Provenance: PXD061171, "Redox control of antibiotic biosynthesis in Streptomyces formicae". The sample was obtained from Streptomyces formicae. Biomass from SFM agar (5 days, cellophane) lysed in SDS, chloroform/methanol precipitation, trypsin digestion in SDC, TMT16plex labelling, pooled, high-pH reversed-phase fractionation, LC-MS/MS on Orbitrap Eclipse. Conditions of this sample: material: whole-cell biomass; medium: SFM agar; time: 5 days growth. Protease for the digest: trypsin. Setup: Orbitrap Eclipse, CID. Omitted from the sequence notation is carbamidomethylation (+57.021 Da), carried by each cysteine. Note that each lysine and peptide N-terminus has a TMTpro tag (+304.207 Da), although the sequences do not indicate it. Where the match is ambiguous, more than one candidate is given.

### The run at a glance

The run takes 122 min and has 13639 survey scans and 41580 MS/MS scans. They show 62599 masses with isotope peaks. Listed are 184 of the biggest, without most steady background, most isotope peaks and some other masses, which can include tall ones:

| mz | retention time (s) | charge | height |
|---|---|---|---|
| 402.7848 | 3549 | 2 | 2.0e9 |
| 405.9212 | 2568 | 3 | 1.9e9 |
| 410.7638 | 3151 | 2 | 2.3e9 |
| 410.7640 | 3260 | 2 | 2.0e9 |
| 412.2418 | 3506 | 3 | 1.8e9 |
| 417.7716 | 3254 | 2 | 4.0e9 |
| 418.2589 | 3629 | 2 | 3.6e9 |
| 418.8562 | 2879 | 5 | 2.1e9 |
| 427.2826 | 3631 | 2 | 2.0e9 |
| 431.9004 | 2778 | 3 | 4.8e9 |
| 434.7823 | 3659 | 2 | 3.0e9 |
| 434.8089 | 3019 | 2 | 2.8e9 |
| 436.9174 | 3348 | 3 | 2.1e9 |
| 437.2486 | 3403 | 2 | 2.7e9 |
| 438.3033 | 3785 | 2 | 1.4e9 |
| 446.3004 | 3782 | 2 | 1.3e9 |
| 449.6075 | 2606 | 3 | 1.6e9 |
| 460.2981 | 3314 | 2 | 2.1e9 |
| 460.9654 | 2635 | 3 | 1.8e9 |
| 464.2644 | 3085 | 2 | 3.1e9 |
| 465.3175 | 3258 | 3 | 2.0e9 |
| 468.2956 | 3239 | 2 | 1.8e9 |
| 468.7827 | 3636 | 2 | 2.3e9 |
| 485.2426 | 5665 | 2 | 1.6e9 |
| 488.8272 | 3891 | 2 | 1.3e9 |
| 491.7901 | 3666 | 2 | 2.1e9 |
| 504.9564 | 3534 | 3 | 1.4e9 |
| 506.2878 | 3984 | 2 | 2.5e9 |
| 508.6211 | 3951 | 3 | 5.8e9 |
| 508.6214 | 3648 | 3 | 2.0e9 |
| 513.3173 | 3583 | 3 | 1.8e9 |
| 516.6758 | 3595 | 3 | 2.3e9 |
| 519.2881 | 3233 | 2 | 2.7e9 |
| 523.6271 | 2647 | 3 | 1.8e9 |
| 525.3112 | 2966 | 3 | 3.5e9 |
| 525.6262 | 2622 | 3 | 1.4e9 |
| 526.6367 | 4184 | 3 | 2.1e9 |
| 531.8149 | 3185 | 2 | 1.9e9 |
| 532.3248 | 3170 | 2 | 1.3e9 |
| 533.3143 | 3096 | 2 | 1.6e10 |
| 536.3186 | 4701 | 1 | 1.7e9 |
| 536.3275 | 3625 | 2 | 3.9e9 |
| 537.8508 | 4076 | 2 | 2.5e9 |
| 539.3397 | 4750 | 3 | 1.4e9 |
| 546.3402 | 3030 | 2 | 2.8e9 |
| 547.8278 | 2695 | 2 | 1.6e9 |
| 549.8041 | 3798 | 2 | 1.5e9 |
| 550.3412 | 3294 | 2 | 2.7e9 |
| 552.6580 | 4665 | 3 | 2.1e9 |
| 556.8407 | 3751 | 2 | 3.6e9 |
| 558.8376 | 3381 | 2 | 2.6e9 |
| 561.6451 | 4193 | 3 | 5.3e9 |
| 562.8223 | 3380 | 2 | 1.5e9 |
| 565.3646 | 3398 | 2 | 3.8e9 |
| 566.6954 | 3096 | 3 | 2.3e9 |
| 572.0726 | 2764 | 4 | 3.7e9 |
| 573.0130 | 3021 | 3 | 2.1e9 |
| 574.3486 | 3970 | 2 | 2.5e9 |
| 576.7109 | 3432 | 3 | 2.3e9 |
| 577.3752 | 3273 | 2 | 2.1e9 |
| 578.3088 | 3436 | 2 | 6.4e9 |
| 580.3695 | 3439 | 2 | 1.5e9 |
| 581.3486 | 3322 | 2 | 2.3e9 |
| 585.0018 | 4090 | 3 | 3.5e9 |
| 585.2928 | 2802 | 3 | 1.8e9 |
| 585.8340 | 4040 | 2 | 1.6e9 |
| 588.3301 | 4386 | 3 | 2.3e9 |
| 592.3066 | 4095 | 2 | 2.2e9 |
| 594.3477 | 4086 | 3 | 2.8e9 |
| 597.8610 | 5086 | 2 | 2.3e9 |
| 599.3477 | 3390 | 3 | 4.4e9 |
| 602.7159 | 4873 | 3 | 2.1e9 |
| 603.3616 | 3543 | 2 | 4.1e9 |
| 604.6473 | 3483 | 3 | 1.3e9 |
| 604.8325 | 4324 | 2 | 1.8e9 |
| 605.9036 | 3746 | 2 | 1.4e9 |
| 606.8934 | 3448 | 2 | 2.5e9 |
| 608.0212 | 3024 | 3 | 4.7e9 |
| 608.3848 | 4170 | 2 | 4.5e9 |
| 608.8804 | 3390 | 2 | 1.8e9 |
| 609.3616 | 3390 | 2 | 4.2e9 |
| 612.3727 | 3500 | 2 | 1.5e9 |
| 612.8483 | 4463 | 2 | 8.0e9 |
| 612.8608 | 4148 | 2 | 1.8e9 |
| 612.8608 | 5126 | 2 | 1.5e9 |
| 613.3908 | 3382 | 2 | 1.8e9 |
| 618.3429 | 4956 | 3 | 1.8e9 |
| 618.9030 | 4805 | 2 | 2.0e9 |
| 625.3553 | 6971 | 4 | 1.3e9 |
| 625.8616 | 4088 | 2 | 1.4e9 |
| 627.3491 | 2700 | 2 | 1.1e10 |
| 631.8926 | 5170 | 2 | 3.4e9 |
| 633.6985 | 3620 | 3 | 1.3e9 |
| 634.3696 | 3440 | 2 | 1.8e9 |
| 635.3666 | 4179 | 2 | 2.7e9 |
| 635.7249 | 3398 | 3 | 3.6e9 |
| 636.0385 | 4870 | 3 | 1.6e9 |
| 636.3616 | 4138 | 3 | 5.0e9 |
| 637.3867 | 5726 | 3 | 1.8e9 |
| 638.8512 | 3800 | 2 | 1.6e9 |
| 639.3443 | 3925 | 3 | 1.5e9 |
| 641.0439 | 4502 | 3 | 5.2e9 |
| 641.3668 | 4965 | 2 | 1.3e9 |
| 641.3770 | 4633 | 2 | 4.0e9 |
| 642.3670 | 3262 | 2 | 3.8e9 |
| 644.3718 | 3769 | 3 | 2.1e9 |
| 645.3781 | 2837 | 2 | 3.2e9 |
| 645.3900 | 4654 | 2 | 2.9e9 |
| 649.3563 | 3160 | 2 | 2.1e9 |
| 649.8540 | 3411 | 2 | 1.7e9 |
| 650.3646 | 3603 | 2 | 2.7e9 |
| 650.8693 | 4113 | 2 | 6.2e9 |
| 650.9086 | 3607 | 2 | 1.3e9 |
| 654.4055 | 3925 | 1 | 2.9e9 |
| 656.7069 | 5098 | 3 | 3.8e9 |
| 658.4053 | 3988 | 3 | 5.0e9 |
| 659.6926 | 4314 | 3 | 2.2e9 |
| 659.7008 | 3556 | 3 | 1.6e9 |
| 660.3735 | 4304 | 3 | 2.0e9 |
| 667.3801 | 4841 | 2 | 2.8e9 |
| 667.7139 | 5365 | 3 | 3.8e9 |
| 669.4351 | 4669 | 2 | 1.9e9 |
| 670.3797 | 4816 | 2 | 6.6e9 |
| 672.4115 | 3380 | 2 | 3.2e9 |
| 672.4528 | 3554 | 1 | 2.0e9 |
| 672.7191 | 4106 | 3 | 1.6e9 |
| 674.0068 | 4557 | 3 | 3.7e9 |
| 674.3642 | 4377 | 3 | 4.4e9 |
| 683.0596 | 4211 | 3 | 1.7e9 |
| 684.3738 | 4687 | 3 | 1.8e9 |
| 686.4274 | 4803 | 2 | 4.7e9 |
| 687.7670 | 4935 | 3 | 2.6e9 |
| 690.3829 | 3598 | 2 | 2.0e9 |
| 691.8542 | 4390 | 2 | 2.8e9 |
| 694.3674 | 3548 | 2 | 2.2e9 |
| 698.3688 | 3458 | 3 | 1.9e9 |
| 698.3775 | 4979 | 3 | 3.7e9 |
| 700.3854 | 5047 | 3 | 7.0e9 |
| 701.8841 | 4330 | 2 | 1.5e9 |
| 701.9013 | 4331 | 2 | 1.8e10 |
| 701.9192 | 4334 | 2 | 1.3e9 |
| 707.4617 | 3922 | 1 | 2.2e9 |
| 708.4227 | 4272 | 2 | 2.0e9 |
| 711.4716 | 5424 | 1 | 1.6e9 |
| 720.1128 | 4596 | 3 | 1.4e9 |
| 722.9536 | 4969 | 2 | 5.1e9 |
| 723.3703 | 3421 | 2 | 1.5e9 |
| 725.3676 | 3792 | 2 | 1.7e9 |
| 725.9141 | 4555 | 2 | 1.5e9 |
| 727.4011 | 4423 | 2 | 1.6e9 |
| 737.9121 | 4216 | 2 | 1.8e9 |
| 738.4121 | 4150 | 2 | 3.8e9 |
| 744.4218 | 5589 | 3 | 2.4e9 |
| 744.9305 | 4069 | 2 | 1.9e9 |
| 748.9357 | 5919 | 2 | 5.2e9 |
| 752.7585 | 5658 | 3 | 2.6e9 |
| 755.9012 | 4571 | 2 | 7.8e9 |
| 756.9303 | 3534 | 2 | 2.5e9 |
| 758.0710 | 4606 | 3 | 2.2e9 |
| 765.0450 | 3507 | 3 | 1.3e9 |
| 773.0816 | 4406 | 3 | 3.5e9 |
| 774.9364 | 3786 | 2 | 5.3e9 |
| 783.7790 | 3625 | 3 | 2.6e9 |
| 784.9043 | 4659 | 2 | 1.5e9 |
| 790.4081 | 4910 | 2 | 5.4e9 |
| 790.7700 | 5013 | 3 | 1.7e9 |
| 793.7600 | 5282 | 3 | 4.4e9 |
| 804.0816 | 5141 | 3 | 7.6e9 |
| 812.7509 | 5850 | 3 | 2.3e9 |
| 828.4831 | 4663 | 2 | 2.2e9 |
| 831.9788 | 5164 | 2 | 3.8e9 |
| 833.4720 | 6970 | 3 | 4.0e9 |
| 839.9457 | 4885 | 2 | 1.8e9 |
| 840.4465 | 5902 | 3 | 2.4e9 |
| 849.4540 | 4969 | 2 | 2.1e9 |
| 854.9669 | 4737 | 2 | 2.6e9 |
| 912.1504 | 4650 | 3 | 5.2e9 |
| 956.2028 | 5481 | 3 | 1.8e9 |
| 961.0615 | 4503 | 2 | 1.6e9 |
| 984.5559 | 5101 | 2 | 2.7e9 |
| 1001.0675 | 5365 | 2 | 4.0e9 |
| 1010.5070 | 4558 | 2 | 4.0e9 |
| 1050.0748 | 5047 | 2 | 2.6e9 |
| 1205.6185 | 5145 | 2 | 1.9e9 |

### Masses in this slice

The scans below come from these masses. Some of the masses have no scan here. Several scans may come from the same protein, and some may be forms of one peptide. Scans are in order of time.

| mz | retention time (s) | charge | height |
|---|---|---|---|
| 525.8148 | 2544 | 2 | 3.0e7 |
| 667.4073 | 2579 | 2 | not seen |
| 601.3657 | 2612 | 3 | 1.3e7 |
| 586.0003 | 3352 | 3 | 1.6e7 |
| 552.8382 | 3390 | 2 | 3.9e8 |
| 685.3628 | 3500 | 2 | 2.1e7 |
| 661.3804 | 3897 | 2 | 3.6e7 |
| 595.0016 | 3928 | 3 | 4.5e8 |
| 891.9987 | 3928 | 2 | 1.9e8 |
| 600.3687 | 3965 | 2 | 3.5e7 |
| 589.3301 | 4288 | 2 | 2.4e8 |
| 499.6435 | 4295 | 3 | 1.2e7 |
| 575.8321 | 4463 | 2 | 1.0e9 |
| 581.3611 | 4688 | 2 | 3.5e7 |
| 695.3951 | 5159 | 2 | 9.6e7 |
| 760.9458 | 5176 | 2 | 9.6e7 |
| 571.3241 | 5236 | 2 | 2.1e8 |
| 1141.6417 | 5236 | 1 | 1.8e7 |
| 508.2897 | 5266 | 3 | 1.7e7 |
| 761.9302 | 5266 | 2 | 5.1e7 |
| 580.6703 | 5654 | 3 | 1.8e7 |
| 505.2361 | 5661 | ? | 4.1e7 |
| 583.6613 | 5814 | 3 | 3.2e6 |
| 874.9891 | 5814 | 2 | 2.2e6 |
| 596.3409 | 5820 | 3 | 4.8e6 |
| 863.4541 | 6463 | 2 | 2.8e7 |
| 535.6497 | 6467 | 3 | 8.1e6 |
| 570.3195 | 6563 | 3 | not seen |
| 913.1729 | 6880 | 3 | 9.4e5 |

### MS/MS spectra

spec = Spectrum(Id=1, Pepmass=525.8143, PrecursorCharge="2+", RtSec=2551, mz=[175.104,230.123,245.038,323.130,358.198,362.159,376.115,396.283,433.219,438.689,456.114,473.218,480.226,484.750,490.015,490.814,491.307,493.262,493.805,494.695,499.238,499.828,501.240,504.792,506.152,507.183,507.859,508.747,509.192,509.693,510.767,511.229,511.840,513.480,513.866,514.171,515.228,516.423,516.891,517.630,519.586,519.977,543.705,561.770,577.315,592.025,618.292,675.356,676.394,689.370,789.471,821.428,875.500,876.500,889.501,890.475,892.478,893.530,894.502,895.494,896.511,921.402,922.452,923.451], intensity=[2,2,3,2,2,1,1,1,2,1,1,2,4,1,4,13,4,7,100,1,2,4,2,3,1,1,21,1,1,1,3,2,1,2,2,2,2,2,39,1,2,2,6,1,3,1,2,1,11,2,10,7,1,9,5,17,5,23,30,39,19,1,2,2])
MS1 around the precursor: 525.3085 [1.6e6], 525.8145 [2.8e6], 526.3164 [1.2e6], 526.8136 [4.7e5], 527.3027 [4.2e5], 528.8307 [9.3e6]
Peak labels: y7 = 689.370, b4 = 577.315, b5 = 676.394, b6 = 789.471, b7 = 876.500, y3-NH3 = 358.198
What it could be:
#1 GAGSVISR - 0.80
#2 GISNLSR - 0.05
More than one sequence is compatible with the scan.
From: Integral membrane protein (KY5_1711, A0A291Q4V2), if the peptide is right

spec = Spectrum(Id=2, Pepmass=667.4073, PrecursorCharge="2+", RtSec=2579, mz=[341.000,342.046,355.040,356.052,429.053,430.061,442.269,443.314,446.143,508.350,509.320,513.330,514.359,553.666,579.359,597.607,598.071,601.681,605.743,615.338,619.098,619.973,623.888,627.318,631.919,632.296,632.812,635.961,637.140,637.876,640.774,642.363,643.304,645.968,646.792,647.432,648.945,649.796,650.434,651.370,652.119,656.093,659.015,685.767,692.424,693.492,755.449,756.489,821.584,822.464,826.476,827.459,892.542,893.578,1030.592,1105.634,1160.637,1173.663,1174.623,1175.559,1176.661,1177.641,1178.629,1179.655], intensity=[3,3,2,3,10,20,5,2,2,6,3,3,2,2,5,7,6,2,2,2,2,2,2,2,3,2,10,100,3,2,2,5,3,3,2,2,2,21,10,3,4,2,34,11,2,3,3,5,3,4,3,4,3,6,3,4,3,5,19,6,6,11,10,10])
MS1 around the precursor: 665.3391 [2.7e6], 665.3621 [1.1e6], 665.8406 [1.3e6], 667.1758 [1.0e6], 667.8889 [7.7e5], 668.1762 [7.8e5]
Peak labels: y2 = 508.350, y3 = 579.359, y6 = 892.542, b1 = 442.269, b2 = 513.330, b3 = 642.363, b4 = 755.449, b5 = 826.476
What it could be:
#1 HAEIAGK - 0.80
From: Malate dehydrogenase (mdh, A0A291QDZ5), if the peptide is right

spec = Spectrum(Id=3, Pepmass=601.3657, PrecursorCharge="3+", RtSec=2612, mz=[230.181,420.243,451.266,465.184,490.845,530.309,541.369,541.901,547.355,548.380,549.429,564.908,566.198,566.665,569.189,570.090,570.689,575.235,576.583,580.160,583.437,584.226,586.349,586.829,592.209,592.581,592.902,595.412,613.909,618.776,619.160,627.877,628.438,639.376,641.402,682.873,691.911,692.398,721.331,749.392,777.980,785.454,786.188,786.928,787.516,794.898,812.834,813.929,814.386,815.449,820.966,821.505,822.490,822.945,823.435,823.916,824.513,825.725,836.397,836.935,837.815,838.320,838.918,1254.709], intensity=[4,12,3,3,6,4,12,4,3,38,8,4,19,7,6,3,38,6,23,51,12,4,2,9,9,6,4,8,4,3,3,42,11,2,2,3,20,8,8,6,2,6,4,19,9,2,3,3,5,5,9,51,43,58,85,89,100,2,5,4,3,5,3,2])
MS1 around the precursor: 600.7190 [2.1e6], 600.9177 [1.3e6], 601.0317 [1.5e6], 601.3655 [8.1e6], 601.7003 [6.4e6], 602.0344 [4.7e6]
Peak labels: y2 = 548.380, y3 2+ = 490.845, y4 2+ = 541.369, y6 2+ = 641.402, y7 2+ = 691.911, b1 = 420.243, b6 = 1254.709, b6 2+ = 627.877
What it could be:
#1 DTAETKPK - 0.85
From: Transcription termination factor Rho (rho, A0A291QGB5)

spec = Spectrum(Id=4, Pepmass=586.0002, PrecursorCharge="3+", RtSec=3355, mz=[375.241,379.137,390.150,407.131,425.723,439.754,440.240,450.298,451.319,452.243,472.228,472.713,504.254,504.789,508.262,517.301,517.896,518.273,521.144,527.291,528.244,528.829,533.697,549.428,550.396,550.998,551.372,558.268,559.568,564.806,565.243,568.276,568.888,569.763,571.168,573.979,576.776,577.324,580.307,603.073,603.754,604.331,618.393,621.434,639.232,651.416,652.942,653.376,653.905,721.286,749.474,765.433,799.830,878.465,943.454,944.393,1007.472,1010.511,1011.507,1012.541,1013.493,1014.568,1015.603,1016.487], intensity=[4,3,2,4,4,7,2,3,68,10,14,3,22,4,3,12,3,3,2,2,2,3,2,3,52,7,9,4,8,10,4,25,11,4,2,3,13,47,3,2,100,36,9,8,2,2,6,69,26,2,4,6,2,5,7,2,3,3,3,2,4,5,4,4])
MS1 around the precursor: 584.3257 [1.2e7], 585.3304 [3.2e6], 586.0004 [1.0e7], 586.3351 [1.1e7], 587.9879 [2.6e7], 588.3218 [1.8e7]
Peak labels: y1 = 451.319, y2 = 550.396, y3 = 621.434, y4 = 749.474, y4 2+ = 375.241, y5 2+ = 439.754, b6 = 878.465, b7 = 1007.472, y9-H2O 2+ = 653.376, prec-NH3 3+ = 580.307
What it could be:
#1 GAANPYEQAVK - 0.99
From: Transglutaminase-like enzyme, putative cysteine protease (KY5_2076, A0A291Q6M9)

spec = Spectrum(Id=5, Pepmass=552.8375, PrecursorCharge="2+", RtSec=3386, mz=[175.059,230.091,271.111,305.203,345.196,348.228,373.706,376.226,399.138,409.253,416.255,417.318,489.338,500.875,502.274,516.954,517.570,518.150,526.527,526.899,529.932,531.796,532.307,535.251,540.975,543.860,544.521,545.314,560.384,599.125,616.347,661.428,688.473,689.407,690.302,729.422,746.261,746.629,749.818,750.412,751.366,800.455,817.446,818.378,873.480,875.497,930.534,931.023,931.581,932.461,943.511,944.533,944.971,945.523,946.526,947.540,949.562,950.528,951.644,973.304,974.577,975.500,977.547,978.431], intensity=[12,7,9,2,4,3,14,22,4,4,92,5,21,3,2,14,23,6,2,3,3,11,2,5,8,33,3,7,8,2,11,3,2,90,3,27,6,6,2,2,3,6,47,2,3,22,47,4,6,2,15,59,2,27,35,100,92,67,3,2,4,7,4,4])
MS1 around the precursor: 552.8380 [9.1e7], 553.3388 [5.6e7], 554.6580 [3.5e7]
Peak labels: y4 = 416.255, y5 = 545.314, y6 = 616.347, y7 = 729.422, b2 = 489.338, b3 = 560.384, b4 = 689.407, b6 = 817.446, b7 = 930.534
What it could be:
#1 ALAEGALR - 0.90
#2 ALAEQLR - 0.10
More than one sequence is compatible with the scan.
From: Aminopeptidase N (KY5_2765, A0A291Q8I6)

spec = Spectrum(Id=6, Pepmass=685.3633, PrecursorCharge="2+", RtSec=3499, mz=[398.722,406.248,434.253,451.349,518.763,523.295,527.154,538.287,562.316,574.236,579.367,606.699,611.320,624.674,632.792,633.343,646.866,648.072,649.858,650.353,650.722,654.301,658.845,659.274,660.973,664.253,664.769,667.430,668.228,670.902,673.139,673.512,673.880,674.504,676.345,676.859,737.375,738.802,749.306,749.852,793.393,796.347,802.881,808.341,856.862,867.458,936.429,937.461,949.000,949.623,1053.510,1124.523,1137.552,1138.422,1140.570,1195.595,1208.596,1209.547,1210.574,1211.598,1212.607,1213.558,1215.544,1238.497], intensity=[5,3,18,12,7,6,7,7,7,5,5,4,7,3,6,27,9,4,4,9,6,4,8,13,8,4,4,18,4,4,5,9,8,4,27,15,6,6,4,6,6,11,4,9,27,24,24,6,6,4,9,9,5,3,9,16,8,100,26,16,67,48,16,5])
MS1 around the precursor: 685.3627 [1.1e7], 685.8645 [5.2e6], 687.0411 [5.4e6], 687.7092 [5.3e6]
Peak labels: y6 = 737.375, y8 = 936.429, b1 = 434.253, b2 = 562.316, b3 = 633.343, b5 = 867.458, b6 = 1053.510, b7 = 1124.523, b8 = 1195.595, a1 = 406.248, prec-H2O 2+ = 676.345, prec-NH3 2+ = 676.859
What it could be:
#1 EQAYAWAAR - 0.99
From: enoyl-CoA hydratase (KY5_5599, A0A291QGH4)

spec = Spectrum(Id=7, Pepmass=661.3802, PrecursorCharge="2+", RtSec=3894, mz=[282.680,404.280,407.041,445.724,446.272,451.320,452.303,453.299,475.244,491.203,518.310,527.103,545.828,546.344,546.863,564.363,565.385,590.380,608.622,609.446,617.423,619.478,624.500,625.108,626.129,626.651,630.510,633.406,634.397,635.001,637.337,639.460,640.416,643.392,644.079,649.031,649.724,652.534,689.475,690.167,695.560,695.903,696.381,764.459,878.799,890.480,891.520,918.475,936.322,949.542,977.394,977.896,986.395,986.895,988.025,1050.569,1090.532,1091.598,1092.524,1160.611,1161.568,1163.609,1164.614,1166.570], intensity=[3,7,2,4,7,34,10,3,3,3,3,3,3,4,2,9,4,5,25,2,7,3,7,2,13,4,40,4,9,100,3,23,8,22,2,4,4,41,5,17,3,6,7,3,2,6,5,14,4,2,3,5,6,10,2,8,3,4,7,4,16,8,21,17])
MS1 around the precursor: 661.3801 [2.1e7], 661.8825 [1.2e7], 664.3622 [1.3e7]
Peak labels: y8 = 918.475, b1 = 404.280, b4 = 764.459, b6 = 949.542, b7 = 1050.569
What it could be:
#1 VNVFNATPR - 0.90
From: LytR/CpsA/Psr regulator C-terminal domain-containing protein (KY5_3922, A0A291QAV7)

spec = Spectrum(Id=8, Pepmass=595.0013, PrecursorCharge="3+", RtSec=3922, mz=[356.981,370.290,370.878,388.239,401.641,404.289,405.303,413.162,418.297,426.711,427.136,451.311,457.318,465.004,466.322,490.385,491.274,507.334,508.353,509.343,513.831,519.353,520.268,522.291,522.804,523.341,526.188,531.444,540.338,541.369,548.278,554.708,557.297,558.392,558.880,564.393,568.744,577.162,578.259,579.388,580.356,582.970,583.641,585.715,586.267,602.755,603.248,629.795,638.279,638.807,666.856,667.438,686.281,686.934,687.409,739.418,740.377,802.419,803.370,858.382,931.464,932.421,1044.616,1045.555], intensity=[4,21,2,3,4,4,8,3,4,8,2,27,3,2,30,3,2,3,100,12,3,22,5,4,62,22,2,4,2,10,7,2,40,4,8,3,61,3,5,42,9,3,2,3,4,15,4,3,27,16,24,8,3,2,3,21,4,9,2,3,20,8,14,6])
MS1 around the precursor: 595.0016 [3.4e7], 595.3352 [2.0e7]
Peak labels: y1 = 451.311, y2 = 508.353, y3 = 579.388, y4 = 739.418, y6 2+ = 491.274, b1 = 418.297, b2 = 519.353, b7 = 1044.616, internal PGEELC = 686.281
What it could be:
#1 LTPGEELCAGK - 0.99
From: Trypsin-like protease (KY5_1984c, A0A291Q5W9)

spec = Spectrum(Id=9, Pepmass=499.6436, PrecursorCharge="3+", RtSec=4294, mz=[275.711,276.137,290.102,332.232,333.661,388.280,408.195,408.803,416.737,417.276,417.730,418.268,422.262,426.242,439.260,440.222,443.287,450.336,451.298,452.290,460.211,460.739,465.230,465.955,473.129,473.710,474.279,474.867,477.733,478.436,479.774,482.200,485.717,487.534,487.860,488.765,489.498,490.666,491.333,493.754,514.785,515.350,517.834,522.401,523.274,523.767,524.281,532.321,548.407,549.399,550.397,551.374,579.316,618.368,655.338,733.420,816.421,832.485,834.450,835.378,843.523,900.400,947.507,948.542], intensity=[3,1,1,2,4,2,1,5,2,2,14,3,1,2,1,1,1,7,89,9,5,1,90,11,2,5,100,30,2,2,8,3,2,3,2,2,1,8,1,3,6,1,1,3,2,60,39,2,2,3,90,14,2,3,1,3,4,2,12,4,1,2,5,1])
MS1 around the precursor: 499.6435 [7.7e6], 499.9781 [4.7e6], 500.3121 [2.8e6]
Peak labels: y1 = 451.298, y2 = 550.397, y3 2+ = 332.232, y7 2+ = 532.321, b3 = 618.368, b4 = 733.420, b5 = 834.450, b6 = 947.507, b5-H2O = 816.421
What it could be:
#1 EAIDTLVK - 0.99
From: Right-handed parallel beta-helix repeat-containing protein (J4032_20595, A0ABY3WSR0)

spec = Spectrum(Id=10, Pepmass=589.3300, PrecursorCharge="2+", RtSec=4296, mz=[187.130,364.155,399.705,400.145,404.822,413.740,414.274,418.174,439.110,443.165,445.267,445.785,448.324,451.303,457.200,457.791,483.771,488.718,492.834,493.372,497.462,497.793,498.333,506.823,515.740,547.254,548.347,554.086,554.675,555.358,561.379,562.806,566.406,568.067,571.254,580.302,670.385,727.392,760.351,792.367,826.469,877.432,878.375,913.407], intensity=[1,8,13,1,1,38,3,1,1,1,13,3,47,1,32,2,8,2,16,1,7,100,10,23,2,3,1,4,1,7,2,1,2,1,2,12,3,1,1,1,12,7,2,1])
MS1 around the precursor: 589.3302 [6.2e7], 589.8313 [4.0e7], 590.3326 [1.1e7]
Peak labels: y7 = 760.351, b2 = 555.358, b3 = 670.385, b4 = 727.392, b5 = 826.469, b5 2+ = 413.740, b7-H2O 2+ = 497.793
What it could be:
#1 LHDGVSVF - 0.99
From: ATP synthase subunit beta (atpD, A0A291QFM2)

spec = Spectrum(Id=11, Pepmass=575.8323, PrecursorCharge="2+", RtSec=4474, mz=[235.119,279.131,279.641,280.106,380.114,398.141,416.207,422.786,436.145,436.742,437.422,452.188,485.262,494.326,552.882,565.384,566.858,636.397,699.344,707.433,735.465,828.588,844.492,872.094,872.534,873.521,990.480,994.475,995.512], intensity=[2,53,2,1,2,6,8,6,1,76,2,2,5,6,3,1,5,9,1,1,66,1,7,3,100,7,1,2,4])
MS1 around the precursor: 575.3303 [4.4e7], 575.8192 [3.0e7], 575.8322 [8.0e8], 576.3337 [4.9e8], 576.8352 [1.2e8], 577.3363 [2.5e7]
Peak labels: y2 = 279.131, y3 = 416.207, b2 = 565.384, b3 = 636.397, b4 = 735.465, b5 = 872.534, internal HP = 235.119
What it could be:
#1 FIAVHPY - 0.95
From: Outer membrane stress sensor protease DegS (KY5_2774, A0A291Q840)

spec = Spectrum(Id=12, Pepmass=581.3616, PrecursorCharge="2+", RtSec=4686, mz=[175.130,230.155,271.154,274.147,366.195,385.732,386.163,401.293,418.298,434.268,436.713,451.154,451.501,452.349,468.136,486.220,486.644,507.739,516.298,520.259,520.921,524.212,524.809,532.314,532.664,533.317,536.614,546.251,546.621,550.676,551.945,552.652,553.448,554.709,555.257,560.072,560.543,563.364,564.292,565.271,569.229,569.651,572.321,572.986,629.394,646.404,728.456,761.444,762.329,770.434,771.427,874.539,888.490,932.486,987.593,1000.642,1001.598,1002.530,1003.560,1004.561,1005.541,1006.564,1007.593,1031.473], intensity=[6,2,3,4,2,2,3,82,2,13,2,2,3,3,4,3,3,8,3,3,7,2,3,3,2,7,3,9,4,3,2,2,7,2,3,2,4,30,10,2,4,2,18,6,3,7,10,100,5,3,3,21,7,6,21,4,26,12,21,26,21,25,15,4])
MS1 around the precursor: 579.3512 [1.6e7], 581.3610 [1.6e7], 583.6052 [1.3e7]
Peak labels: y3 = 401.293, y4 = 516.298, y5 = 629.394, y6 = 728.456, b1 = 434.268, b2 = 533.317, b3 = 646.404, b4 = 761.444, b5 = 874.539, b6 = 987.593
What it could be:
#1 EVIDLIR - 0.98
From: ER-bound oxygenase mpaB/mpaB'/Rubber oxygenase catalytic domain-containing protein (KY5_7509, A0A291QLX1)

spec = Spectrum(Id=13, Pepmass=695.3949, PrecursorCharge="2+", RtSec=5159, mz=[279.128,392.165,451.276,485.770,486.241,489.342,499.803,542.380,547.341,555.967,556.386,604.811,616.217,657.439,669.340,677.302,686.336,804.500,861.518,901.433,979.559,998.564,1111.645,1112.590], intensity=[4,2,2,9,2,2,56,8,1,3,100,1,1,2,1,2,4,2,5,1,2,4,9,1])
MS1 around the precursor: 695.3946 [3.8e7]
Peak labels: y2 = 279.128, y8 = 901.433, b2 = 489.342, b4 = 657.439, b5 = 804.500, b6 = 861.518, b7 = 998.564, b7 2+ = 499.803, b8 = 1111.645, b8-H2O 2+ = 547.341
What it could be:
#1 AIPAFGHLPY - 0.99
From: Glutamate--tRNA ligase (gltX, A0A291QH24)

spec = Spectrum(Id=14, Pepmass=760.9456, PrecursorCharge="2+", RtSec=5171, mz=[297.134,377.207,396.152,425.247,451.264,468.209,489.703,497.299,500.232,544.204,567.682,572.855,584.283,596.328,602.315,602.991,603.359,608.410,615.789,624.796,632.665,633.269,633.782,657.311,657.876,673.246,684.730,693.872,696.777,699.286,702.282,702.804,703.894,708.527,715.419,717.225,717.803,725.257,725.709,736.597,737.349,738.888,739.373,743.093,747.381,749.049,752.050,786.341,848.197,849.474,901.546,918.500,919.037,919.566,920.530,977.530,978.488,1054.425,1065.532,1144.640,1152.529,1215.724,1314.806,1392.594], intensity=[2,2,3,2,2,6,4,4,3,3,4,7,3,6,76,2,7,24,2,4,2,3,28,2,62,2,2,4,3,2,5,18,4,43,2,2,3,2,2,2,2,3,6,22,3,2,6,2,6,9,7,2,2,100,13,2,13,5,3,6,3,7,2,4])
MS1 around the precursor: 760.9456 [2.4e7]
Peak labels: y4 = 377.207, y7 = 602.315, y8 = 715.419, b6 = 919.566, b10 = 1215.724, b11 = 1314.806, y7-H2O = 584.283, b6-H2O = 901.546
What it could be:
#1 TLLSSIPGAAVTS - 0.75
From: DNA-directed RNA polymerase subunit alpha (rpoA, A0A291QDG2), if the peptide is right

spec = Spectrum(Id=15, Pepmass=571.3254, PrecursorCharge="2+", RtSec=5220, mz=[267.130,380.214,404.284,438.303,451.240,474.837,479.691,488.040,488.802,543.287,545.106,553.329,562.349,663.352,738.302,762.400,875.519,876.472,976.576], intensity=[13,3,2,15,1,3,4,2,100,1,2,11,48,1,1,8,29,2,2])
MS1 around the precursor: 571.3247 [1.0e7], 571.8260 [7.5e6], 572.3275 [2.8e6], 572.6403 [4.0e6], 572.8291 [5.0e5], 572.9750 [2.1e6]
Peak labels: y2 = 267.130, y3 = 380.214, b1 = 404.284, b4 = 663.352, b6 = 875.519, b7 = 976.576
What it could be:
#1 VSGDVLTF - 0.99
From: GH64 domain-containing protein (KY5_7068c, A0A291QKP8)

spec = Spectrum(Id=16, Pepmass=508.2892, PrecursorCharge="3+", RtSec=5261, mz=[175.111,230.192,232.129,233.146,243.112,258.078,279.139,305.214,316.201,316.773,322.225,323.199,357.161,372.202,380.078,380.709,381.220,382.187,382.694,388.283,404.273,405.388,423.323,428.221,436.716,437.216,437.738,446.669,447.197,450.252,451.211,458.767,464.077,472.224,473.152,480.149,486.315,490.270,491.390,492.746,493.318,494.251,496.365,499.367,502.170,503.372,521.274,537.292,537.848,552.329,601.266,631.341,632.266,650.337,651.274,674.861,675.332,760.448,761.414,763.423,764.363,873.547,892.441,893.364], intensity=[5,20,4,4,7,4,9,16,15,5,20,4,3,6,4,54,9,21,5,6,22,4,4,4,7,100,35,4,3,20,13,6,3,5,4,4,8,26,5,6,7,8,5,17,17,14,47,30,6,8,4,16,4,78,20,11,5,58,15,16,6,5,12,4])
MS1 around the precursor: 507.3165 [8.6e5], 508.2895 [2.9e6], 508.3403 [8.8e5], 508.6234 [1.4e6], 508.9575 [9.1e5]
Peak labels: y3 = 450.252, y4 = 521.274, y5 = 650.337, y6 = 763.423, y7 = 892.441, b1 = 404.273, b4 = 760.448, b5 = 873.547, y7-H2O 2+ = 437.738, tag ion = 305.214
What it could be:
#1 VVQELEAQFR - 0.99
From: Pyruvate dehydrogenase E1 component (KY5_2168, A0A291Q6P7)

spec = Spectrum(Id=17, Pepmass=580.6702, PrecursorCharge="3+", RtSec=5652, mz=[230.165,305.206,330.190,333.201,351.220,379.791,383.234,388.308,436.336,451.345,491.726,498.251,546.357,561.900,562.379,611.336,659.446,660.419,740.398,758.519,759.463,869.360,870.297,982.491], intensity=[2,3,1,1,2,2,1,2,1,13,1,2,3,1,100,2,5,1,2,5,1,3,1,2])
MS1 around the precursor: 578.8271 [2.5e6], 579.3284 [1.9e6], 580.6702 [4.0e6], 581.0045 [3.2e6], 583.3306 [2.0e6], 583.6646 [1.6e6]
Peak labels: y3 = 383.234, y4 = 498.251, y5 = 611.336, y6 = 740.398, y8 = 982.491, b3 = 546.357, b4 = 659.446, b5 = 758.519
What it could be:
#1 AAVLVLEELDHAR - 0.90
From: Polyketide beta-ketoacyl synthase (KY5_6669c, A0A291QJI6)

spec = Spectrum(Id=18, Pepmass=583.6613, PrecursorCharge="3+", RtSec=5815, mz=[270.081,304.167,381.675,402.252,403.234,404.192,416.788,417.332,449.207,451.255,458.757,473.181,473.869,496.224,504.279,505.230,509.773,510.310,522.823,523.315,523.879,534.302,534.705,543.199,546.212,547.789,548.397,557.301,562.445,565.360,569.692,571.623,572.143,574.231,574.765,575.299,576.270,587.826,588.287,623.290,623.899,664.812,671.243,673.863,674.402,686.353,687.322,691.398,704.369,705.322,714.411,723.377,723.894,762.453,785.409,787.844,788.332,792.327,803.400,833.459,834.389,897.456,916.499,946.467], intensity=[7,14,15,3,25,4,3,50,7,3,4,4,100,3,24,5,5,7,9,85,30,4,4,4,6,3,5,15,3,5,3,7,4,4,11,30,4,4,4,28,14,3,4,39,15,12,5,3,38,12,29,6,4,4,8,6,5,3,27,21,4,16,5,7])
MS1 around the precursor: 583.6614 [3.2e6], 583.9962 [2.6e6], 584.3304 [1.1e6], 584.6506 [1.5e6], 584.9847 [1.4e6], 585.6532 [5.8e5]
Peak labels: y2 = 304.167, y3 = 403.234, y4 = 504.279, y5 = 575.299, y6 = 704.369, y7 = 803.400, y8 = 916.499, y8 2+ = 458.757, b4 = 691.398, b5 = 762.453, b6 = 833.459, y5-H2O = 557.301, y6-H2O = 686.353, y6-NH3 = 687.322, y7-H2O = 785.409
What it could be:
#1 SADLAALVEATVER - 0.99
From: 3-oxoacyl-[acyl-carrier protein] reductase (KY5_2548, A0A291Q7Q8)

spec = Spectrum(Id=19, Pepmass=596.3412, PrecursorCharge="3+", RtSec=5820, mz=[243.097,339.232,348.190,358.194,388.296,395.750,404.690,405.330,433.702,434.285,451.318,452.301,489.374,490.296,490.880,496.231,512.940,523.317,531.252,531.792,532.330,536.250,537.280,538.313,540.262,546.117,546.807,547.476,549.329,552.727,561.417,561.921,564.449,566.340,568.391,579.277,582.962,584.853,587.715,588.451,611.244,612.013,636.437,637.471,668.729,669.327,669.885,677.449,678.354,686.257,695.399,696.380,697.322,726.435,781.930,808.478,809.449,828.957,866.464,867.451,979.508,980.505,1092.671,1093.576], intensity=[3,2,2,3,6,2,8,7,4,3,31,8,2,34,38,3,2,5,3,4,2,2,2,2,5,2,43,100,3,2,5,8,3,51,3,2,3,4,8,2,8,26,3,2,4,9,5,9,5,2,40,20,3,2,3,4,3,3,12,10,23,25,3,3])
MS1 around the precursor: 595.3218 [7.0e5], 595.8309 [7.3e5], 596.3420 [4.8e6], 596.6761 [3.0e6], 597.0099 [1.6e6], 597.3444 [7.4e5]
Peak labels: y1 = 451.318, y2 = 566.340, y3 = 695.399, y3 2+ = 348.190, y4 = 808.478, b5 = 866.464, b6 = 979.508, y1-NH3 = 434.285, y2-NH3 = 549.329, y3-NH3 = 678.354, y4-H2O 2+ = 395.750, b6 M+1 = 980.505
What it could be:
#1 ALFDDLLEDK - 0.98
From: Putative secreted protein (KY5_2407, A0A291Q7E7)

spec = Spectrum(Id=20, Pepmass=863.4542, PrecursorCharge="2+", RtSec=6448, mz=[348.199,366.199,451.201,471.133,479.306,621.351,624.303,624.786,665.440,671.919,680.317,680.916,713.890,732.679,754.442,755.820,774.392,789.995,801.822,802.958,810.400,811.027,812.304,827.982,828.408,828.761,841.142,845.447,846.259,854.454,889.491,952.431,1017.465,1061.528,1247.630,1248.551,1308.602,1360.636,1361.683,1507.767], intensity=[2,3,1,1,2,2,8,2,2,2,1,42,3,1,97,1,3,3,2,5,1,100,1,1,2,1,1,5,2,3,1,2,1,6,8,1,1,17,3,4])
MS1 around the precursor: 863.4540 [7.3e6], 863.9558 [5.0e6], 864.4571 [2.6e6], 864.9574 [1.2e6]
Peak labels: y3 = 366.199, y8 = 952.431, y11 = 1308.602, b5 = 889.491, b7 = 1061.528, b8 = 1247.630, b10 = 1507.767, prec-H2O 2+ = 854.454
What it could be:
#1 INEIDGDWLFLS - 0.90
From: Iron(III) dicitrate transport system, periplasmic iron-binding protein FecB (KY5_3421, A0A291Q9R6)

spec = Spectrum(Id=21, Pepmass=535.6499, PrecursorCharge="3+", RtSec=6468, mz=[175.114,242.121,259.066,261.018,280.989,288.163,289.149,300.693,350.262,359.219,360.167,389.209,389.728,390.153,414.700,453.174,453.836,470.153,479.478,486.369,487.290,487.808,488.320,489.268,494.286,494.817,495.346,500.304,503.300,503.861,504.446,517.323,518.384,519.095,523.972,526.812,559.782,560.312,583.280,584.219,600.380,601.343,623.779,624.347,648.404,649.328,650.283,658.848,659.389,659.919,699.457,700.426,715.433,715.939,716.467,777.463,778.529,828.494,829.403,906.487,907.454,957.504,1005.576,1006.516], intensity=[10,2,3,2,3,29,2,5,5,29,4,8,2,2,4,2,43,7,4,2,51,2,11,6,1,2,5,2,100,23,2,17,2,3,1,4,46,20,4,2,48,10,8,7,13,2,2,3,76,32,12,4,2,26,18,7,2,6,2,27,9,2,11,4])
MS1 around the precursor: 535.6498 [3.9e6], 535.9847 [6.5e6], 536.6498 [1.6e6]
Peak labels: y1 = 175.114, y4 = 487.290, y5 = 600.380, y5 2+ = 300.693, y6 = 699.457, y7 = 828.494, y8 = 957.504, b3 = 648.404, b4 = 777.463, b5 = 906.487, b6 = 1005.576
What it could be:
#1 LVMEEVLQALR - 0.99
From: Transcriptional regulator (KY5_1027c, A0A291Q3I2)

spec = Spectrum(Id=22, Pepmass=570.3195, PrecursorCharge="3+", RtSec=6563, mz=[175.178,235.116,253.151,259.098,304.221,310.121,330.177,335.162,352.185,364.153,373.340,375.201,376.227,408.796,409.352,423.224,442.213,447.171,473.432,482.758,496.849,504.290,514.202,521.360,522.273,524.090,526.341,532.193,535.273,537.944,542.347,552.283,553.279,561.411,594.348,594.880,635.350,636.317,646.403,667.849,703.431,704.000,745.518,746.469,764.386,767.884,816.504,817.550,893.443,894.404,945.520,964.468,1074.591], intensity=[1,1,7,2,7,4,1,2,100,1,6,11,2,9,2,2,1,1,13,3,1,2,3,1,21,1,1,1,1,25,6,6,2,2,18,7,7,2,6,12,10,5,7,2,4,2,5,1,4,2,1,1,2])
Peak labels: y3 = 375.201, y4 = 522.273, y5 = 635.350, y6 = 764.386, y7 = 893.443, y8 = 964.468, y8 2+ = 482.758, b3 = 646.403, b5 = 816.504, b6 = 945.520, b7 = 1074.591
What it could be:
#1 VLEVAEELFAER - 0.99
From: Transcriptional regulator, TetR family (KY5_7860, A0A291QMU5)

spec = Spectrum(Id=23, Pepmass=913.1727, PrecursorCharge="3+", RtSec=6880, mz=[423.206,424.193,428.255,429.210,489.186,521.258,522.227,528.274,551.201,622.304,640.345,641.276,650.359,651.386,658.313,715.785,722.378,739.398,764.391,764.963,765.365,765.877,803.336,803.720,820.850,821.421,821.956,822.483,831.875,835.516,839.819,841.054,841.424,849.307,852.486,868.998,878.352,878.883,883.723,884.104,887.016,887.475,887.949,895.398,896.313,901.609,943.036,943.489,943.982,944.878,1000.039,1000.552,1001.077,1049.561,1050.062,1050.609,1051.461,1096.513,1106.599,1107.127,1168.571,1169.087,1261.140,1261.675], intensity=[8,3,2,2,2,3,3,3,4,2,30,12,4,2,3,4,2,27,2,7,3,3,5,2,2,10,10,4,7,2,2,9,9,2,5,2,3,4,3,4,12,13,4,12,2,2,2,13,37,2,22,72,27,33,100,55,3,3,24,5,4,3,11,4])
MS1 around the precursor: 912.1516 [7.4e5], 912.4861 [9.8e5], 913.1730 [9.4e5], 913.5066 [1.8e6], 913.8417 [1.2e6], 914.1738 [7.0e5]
Peak labels: y4 = 428.255, y6 = 640.345, y7 = 739.398, y8 = 852.486, y6-H2O = 622.304, y7-NH3 = 722.378
What it could be:
#1 VVTPAEAAAEADVIMILVPDPIQA - 0.60
From: Ketol-acid reductoisomerase (NADP(+)) (ilvC, A0A291QG73), if the peptide is right

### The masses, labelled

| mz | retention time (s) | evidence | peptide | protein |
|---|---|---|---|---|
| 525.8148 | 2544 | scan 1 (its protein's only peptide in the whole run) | GAGSVISR (uncertain) | Integral membrane protein (A0A291Q4V2), if the peptide is right (rests on one peptide) |
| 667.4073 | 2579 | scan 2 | HAEIAGK (uncertain) | mdh, if the peptide is right |
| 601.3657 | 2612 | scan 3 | DTAETKPK | rho |
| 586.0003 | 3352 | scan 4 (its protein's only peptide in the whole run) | GAANPYEQAVK | Transglutaminase-like enzyme, putative cysteine protease (A0A291Q6M9) (rests on one peptide) |
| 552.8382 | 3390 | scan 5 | ALAEGALR | Aminopeptidase N (A0A291Q8I6) |
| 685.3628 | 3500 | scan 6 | EQAYAWAAR | enoyl-CoA hydratase (A0A291QGH4) |
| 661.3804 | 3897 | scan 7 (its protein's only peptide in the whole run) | VNVFNATPR | LytR/CpsA/Psr regulator C-terminal domain-containing protein (A0A291QAV7) (rests on one peptide) |
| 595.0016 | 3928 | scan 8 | LTPGEELCAGK | Trypsin-like protease (A0A291Q5W9) |
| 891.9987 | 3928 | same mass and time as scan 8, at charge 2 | LTPGEELCAGK | Trypsin-like protease (A0A291Q5W9) |
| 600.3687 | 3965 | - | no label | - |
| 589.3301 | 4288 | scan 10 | LHDGVSVF | atpD |
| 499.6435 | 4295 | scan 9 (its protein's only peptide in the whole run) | EAIDTLVK | Right-handed parallel beta-helix repeat-containing protein (A0ABY3WSR0) (rests on one peptide) |
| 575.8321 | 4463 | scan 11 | FIAVHPY | Outer membrane stress sensor protease DegS (A0A291Q840) |
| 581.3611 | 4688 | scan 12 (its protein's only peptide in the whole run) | EVIDLIR | ER-bound oxygenase mpaB/mpaB'/Rubber oxygenase catalytic domain-containing protein (A0A291QLX1) (rests on one peptide) |
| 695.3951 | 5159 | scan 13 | AIPAFGHLPY | gltX |
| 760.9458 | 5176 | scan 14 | TLLSSIPGAAVTS (uncertain) | rpoA, if the peptide is right |
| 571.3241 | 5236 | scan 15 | VSGDVLTF | GH64 domain-containing protein (A0A291QKP8) |
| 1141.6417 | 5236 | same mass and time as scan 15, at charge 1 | VSGDVLTF | GH64 domain-containing protein (A0A291QKP8) |
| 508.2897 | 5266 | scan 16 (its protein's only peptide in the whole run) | VVQELEAQFR | Pyruvate dehydrogenase E1 component (A0A291Q6P7) (rests on one peptide) |
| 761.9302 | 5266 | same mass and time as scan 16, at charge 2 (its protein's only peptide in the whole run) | VVQELEAQFR | Pyruvate dehydrogenase E1 component (A0A291Q6P7) (rests on one peptide) |
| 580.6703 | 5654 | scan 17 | AAVLVLEELDHAR | Polyketide beta-ketoacyl synthase (A0A291QJI6) |
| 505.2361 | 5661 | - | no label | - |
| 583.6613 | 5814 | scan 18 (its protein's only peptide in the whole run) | SADLAALVEATVER | 3-oxoacyl-[acyl-carrier protein] reductase (A0A291Q7Q8) (rests on one peptide) |
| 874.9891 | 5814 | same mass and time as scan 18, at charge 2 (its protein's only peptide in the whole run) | SADLAALVEATVER | 3-oxoacyl-[acyl-carrier protein] reductase (A0A291Q7Q8) (rests on one peptide) |
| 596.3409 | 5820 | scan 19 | ALFDDLLEDK | Putative secreted protein (A0A291Q7E7) |
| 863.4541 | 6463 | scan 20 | INEIDGDWLFLS | Iron(III) dicitrate transport system, periplasmic iron-binding protein FecB (A0A291Q9R6) |
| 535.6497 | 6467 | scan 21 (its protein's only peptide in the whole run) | LVMEEVLQALR | Transcriptional regulator (A0A291Q3I2) (rests on one peptide) |
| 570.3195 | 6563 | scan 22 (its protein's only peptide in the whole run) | VLEVAEELFAER | Transcriptional regulator, TetR family (A0A291QMU5) (rests on one peptide) |
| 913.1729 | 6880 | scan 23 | VVTPAEAAAEADVIMILVPDPIQA (uncertain) | ilvC, if the peptide is right |